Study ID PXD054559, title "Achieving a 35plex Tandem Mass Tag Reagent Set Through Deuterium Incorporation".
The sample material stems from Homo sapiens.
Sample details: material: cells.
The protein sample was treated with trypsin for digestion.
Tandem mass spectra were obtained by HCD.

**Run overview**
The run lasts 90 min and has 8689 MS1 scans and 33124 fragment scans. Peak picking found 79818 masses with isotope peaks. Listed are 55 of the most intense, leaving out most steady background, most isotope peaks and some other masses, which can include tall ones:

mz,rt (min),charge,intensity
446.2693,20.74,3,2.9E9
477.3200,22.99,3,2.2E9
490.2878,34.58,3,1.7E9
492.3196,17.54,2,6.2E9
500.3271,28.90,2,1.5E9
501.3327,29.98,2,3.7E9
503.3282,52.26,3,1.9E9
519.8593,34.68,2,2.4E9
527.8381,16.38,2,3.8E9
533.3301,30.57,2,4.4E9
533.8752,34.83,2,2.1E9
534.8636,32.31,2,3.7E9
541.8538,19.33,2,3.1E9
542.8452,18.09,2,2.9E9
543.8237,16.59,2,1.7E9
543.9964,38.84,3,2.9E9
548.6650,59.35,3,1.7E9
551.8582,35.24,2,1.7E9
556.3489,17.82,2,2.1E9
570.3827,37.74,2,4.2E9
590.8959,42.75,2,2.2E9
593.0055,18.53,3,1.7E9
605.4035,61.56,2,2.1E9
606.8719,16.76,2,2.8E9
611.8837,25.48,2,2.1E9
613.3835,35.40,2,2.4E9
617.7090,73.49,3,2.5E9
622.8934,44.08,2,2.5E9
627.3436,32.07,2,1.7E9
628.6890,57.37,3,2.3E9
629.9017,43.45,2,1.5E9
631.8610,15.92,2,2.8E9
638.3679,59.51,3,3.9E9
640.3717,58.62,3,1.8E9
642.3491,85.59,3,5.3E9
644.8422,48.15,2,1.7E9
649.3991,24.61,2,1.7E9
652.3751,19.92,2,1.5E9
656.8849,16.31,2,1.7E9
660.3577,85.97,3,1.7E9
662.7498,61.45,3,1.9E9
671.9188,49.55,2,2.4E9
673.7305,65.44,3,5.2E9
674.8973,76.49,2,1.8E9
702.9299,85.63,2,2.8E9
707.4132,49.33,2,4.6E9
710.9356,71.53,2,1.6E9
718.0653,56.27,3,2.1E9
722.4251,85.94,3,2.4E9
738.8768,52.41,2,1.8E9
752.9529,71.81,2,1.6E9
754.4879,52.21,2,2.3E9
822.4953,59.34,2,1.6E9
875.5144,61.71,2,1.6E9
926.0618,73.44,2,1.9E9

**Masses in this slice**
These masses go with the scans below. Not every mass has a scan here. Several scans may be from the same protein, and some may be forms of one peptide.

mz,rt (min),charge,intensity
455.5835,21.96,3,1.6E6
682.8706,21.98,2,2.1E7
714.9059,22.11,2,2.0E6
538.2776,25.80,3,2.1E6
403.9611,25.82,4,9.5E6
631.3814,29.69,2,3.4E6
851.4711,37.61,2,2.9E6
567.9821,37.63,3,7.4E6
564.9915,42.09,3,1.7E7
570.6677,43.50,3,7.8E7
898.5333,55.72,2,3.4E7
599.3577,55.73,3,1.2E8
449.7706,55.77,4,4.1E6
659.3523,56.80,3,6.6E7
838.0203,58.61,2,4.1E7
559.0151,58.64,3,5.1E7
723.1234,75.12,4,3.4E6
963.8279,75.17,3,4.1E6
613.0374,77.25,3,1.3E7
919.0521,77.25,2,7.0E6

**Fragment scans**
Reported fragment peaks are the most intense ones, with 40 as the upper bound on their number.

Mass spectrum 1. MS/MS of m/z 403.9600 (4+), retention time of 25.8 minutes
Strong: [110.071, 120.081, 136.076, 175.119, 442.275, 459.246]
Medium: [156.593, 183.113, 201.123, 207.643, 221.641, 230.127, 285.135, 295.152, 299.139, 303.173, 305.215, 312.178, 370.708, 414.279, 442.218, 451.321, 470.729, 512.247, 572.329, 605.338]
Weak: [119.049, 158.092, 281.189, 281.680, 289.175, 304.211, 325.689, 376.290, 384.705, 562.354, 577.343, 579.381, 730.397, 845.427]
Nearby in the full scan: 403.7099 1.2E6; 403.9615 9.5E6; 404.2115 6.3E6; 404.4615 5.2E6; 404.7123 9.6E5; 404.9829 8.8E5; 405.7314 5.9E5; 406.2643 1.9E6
Top hit: [TMTpro]-HYYDGTIFHR
Reliability: 99%
Runners-up: none in contention
Annotated peaks: 175.12 y1 | 312.18 y2 | 156.59 y2²⁺ | 459.25 y3 | 230.13 y3²⁺ | 572.33 y4 | 730.40 y6 | 845.43 y7 | 442.28 b1 | 221.64 b1²⁺ | 605.34 b2 | 303.17 b2²⁺ | 384.71 b3²⁺ | 442.22 b4²⁺ | 470.73 b5²⁺ | 158.09 y1-NH3 | 295.15 y2-NH3 | 512.25 b6-H2O²⁺ | 414.28 a1 | 577.34 a2 | 285.14 internal FH | 110.07 imm H | 120.08 imm F | 136.08 imm Y | 305.22 tag ion

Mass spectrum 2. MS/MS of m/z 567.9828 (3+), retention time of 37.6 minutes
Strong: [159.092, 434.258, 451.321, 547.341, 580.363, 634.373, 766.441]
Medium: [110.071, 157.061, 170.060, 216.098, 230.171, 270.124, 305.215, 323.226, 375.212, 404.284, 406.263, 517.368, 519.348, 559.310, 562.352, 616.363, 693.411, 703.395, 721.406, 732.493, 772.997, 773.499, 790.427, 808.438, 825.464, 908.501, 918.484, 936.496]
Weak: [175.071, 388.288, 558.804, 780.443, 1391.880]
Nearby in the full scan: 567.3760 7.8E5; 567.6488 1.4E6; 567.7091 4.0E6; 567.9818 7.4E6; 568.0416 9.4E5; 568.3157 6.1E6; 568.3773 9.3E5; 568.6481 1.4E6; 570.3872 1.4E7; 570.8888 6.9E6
Top hit: [TMTpro]-EISSSQWEK[TMTpro]
Reliability: 99%
Runners-up: none in contention
Annotated peaks: 451.32 y1 | 580.36 y2 | 766.44 y3 | 434.26 b1 | 547.34 b2 | 634.37 b3 | 721.41 b4 | 808.44 b5 | 936.50 b6 | 562.35 y2-H2O | 375.21 y3-NH3²⁺ | 616.36 b3-H2O | 703.40 b4-H2O | 790.43 b5-H2O | 918.48 b6-H2O | 406.26 a1 | 519.35 a2 | 693.41 a4 | 780.44 a5 | 908.50 a6 | 157.06 internal SS-H2O | 175.07 internal SS | 216.10 internal SQ | 159.09 imm W | 305.22 tag ion

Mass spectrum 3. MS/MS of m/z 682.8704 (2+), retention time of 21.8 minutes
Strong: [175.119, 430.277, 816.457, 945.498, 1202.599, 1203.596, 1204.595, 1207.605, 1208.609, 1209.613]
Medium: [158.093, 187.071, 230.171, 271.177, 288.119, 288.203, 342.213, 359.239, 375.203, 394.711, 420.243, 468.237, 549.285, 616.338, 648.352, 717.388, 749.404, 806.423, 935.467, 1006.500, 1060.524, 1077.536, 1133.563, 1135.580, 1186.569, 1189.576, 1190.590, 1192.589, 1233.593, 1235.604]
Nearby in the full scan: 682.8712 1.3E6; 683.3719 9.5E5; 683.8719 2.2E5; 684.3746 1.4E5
Top hit: [TMTpro]-DEVTGEAALR
Reliability: 99%
Runners-up: none in contention
Annotated peaks: 175.12 y1 | 288.20 y2 | 359.24 y3 | 430.28 y4 | 616.34 y6 | 717.39 y7 | 816.46 y8 | 945.50 y9 | 420.24 b1 | 549.29 b2 | 648.35 b3 | 749.40 b4 | 806.42 b5 | 935.47 b6 | 1006.50 b7 | 1077.54 b8 | 158.09 y1-NH3 | 271.18 y2-NH3 | 342.21 y3-NH3 | 187.07 internal GE | 288.12 internal TGE

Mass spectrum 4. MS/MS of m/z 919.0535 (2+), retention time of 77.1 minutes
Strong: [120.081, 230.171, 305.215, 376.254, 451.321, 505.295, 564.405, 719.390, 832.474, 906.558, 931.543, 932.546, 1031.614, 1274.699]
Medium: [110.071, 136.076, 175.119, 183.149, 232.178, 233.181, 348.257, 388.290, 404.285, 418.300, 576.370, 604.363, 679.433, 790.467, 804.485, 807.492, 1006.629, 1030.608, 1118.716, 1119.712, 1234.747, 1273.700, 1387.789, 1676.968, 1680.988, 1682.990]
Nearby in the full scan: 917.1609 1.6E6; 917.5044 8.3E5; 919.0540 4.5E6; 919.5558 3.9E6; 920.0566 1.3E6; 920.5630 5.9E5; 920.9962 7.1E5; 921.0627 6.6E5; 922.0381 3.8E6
Top hit: [TMTpro]-AEVDLVVQDLK[TMTpro]
Reliability: 99%
Runners-up: none in contention
Annotated peaks: 451.32 y1 | 564.41 y2 | 679.43 y3 | 807.49 y4 | 906.56 y5 | 1118.72 y7 | 376.25 b1 | 505.30 b2 | 604.36 b3 | 719.39 b4 | 832.47 b5 | 931.54 b6 | 1030.61 b7 | 1273.70 b9 | 790.47 y4-NH3 | 348.26 a1 | 576.37 a3 | 804.49 a5 | 305.22 tag ion | 932.55 b6 isotope

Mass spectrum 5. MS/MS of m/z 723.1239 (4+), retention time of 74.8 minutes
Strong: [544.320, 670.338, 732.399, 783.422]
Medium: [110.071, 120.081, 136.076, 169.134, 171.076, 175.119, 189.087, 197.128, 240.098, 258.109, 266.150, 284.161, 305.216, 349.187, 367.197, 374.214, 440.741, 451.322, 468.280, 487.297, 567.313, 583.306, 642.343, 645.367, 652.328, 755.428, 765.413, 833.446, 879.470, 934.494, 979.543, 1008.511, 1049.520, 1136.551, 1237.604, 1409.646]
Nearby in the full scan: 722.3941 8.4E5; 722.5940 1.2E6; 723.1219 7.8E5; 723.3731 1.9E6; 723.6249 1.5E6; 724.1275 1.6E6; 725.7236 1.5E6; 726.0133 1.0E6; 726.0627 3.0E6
Top hit: [TMTpro]-YDSIPVSTSLLGDTSDTTSTGLAQR
Reliability: 99%
Runners-up: none in contention
Annotated peaks: 175.12 y1 | 374.21 y3 | 487.30 y4 | 544.32 y5 | 645.37 y6 | 732.40 y7 | 833.45 y8 | 934.49 y9 | 1049.52 y10 | 1136.55 y11 | 1237.60 y12 | 1409.65 y14 | 468.28 b1 | 583.31 b2 | 670.34 b3 | 783.42 b4 | 979.54 b6 | 652.33 b3-H2O | 765.41 b4-H2O | 642.34 a3 | 755.43 a4 | 169.13 internal PV-CO | 171.08 internal ST-H2O | 189.09 internal ST | 197.13 internal PV | 266.15 internal PVS-H2O | 284.16 internal PVS | 136.08 imm Y | 305.22 tag ion

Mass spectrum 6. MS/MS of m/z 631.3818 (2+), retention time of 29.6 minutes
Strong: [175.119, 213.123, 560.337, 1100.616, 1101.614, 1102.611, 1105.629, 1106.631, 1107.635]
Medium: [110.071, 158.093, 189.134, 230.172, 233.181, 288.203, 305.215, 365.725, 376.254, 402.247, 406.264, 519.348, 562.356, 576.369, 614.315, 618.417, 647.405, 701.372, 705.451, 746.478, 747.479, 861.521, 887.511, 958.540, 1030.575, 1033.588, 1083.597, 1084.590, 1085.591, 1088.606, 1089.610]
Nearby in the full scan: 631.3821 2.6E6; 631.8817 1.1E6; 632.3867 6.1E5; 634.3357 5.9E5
Top hit: [TMTpro]-ASLAVNNIR
Reliability: 90%
Runners-up: none in contention
Annotated peaks: 175.12 y1 | 288.20 y2 | 402.25 y3 | 376.25 b1 | 576.37 b3 | 647.41 b4 | 746.48 b5 | 158.09 y1-NH3 | 305.22 tag ion

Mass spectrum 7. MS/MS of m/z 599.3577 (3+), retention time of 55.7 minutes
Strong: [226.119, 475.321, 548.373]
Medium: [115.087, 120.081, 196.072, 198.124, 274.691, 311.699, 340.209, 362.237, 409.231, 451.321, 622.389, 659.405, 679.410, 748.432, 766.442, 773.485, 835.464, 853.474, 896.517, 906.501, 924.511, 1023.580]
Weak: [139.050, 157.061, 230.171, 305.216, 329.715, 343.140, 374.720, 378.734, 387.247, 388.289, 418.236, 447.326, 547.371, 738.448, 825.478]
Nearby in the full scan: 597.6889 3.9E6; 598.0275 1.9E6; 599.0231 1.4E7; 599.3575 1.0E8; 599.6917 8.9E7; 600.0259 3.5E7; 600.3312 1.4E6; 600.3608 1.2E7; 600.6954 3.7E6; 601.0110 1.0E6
Top hit: [TMTpro]-GIFGSSAVPQPK[TMTpro]
Reliability: 99%
Runners-up: none in contention
Annotated peaks: 451.32 y1 | 548.37 y2 | 274.69 y2²⁺ | 773.49 y4 | 387.25 y4²⁺ | 362.24 b1 | 475.32 b2 | 622.39 b3 | 679.41 b4 | 766.44 b5 | 853.47 b6 | 924.51 b7 | 1023.58 b8 | 659.41 y3-NH3 | 378.73 y4-NH3²⁺ | 748.43 b5-H2O | 835.46 b6-H2O | 906.50 b7-H2O | 447.33 a2 | 738.45 a5 | 825.48 a6 | 896.52 a7 | 198.12 internal PQ-CO | 226.12 internal PQ | 120.08 imm F | 305.22 tag ion

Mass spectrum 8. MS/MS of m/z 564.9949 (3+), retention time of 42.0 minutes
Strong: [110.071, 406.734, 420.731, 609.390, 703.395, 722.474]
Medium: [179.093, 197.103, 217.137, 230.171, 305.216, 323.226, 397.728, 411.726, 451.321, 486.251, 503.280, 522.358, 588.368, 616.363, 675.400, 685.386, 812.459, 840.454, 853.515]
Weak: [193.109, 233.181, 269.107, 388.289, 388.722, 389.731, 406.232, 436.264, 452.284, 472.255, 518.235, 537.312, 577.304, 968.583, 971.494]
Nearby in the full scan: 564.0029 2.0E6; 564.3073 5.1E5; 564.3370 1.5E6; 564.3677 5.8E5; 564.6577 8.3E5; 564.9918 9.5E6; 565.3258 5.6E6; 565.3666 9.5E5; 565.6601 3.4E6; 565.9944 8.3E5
Top hit: [TMTpro]-Q[Ammonia-loss]SLSHMLSAK[TMTpro]
Reliability: 75%
Runners-up: none in contention
Annotated peaks: 451.32 y1 | 522.36 y2 | 609.39 y3 | 722.47 y4 | 853.52 y5 | 503.28 b2 | 616.36 b3 | 703.40 b4 | 840.45 b5 | 420.73 b5²⁺ | 971.49 b6 | 486.25 b6²⁺ | 685.39 b4-H2O | 411.73 b5-H2O²⁺ | 577.30 b8-H2O²⁺ | 588.37 a3 | 675.40 a4 | 812.46 a5 | 269.11 internal HM | 110.07 imm H | 305.22 tag ion

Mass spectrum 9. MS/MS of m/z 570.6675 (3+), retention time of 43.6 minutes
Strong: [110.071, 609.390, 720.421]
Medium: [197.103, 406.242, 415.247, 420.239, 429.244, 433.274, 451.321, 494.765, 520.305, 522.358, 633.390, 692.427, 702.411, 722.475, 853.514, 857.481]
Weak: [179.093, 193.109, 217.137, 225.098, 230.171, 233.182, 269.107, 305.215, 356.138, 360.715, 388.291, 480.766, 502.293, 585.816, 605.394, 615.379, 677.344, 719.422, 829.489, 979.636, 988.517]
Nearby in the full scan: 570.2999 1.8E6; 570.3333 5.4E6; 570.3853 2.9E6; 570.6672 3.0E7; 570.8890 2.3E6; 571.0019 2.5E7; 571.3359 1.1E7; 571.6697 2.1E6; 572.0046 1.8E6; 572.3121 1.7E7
Top hit: [TMTpro]-QSLSHMLSAK[TMTpro]
Reliability: 99%
Runners-up: none in contention
Annotated peaks: 451.32 y1 | 522.36 y2 | 609.39 y3 | 722.48 y4 | 853.51 y5 | 433.27 b1 | 520.31 b2 | 633.39 b3 | 720.42 b4 | 857.48 b5 | 429.24 b5²⁺ | 988.52 b6 | 494.77 b6²⁺ | 502.29 b2-H2O | 615.38 b3-H2O | 702.41 b4-H2O | 420.24 b5-H2O²⁺ | 585.82 b8-H2O²⁺ | 605.39 a3 | 692.43 a4 | 829.49 a5 | 197.10 internal SH-CO | 225.10 internal SH | 269.11 internal HM | 356.14 internal SHM | 110.07 imm H | 305.22 tag ion

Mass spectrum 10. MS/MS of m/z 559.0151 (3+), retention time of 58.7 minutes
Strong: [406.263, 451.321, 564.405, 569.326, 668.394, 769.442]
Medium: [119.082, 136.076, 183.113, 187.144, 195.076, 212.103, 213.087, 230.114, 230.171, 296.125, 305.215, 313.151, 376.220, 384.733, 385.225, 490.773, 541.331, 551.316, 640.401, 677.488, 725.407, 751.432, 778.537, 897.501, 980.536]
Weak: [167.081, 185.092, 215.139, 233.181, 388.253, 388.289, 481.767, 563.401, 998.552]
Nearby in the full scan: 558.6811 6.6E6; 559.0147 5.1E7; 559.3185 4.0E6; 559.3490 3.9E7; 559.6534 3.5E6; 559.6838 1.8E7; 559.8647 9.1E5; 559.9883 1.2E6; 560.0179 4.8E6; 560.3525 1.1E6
Top hit: [TMTpro]-TYVTQTLLK[TMTpro]
Reliability: 99%
Runners-up: none in contention
Annotated peaks: 451.32 y1 | 564.41 y2 | 677.49 y3 | 778.54 y4 | 406.26 b1 | 569.33 b2 | 668.39 b3 | 769.44 b4 | 897.50 b5 | 998.55 b6 | 551.32 b2-H2O | 751.43 b4-H2O | 980.54 b6-H2O | 541.33 a2 | 640.40 a3 | 187.14 internal TL-CO | 212.10 internal TQ-H2O | 215.14 internal TL | 230.11 internal TQ | 136.08 imm Y | 305.22 tag ion

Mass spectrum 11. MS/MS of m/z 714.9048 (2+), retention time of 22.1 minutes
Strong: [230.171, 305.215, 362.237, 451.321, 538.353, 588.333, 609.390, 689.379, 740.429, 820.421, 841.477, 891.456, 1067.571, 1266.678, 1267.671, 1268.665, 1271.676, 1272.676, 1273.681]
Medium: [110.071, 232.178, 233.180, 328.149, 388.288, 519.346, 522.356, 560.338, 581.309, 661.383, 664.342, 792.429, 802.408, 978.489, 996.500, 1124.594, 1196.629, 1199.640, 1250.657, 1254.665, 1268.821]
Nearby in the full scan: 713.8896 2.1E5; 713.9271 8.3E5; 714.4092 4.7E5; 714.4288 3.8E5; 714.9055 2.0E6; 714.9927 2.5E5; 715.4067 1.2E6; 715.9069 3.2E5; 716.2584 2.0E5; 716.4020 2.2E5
Top hit: [TMTpro]-GPETMASK[TMTpro]
Reliability: 99%
Runners-up: none in contention
Annotated peaks: 451.32 y1 | 538.35 y2 | 609.39 y3 | 740.43 y4 | 841.48 y5 | 1067.57 y7 | 362.24 b1 | 588.33 b3 | 689.38 b4 | 820.42 b5 | 891.46 b6 | 978.49 b7 | 802.41 b5-H2O | 560.34 a3 | 661.38 a4 | 792.43 a5 | 328.15 internal PET | 305.22 tag ion

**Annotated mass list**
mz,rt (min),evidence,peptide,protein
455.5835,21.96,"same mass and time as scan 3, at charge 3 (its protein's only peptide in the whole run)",[TMTpro]-DEVTGEAALR,ASPSCR1 (rests on one peptide)
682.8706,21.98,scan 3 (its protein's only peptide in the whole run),[TMTpro]-DEVTGEAALR,ASPSCR1 (rests on one peptide)
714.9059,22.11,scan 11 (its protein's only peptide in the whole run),[TMTpro]-GPETMASK[TMTpro],CIC (rests on one peptide)
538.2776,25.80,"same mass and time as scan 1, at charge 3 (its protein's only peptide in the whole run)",[TMTpro]-HYYDGTIFHR,PPIL2 (rests on one peptide)
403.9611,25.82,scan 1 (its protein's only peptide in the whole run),[TMTpro]-HYYDGTIFHR,PPIL2 (rests on one peptide)
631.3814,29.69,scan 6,[TMTpro]-ASLAVNNIR,RBM5
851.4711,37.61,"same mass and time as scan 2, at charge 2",[TMTpro]-EISSSQWEK[TMTpro],ORC5
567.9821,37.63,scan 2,[TMTpro]-EISSSQWEK[TMTpro],ORC5
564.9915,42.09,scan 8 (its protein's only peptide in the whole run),[TMTpro]-Q[Ammonia-loss]SLSHMLSAK[TMTpro] (uncertain),"COPB1, if the peptide is right (rests on one peptide)"
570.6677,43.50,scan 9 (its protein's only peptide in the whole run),[TMTpro]-QSLSHMLSAK[TMTpro],COPB1 (rests on one peptide)
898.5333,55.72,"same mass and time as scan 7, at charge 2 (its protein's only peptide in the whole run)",[TMTpro]-GIFGSSAVPQPK[TMTpro],KDM1A (rests on one peptide)
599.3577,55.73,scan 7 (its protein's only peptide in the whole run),[TMTpro]-GIFGSSAVPQPK[TMTpro],KDM1A (rests on one peptide)
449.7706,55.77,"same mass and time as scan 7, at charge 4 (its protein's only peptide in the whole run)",[TMTpro]-GIFGSSAVPQPK[TMTpro],KDM1A (rests on one peptide)
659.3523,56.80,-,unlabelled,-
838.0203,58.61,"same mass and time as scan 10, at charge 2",[TMTpro]-TYVTQTLLK[TMTpro],ORC5
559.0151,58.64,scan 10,[TMTpro]-TYVTQTLLK[TMTpro],ORC5
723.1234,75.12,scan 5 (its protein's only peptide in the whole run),[TMTpro]-YDSIPVSTSLLGDTSDTTSTGLAQR,PSMG4 (rests on one peptide)
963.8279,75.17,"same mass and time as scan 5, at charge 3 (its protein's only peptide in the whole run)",[TMTpro]-YDSIPVSTSLLGDTSDTTSTGLAQR,PSMG4 (rests on one peptide)
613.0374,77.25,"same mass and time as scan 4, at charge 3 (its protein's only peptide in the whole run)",[TMTpro]-AEVDLVVQDLK[TMTpro],SCLY (rests on one peptide)
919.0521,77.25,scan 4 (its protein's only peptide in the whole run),[TMTpro]-AEVDLVVQDLK[TMTpro],SCLY (rests on one peptide)

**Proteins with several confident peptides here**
- Scans 2 and 10: 2 peptides of Origin recognition complex subunit 5 (ORC5, O43913). These scans cover residues 44-52 and 272-280 of its 435 residues.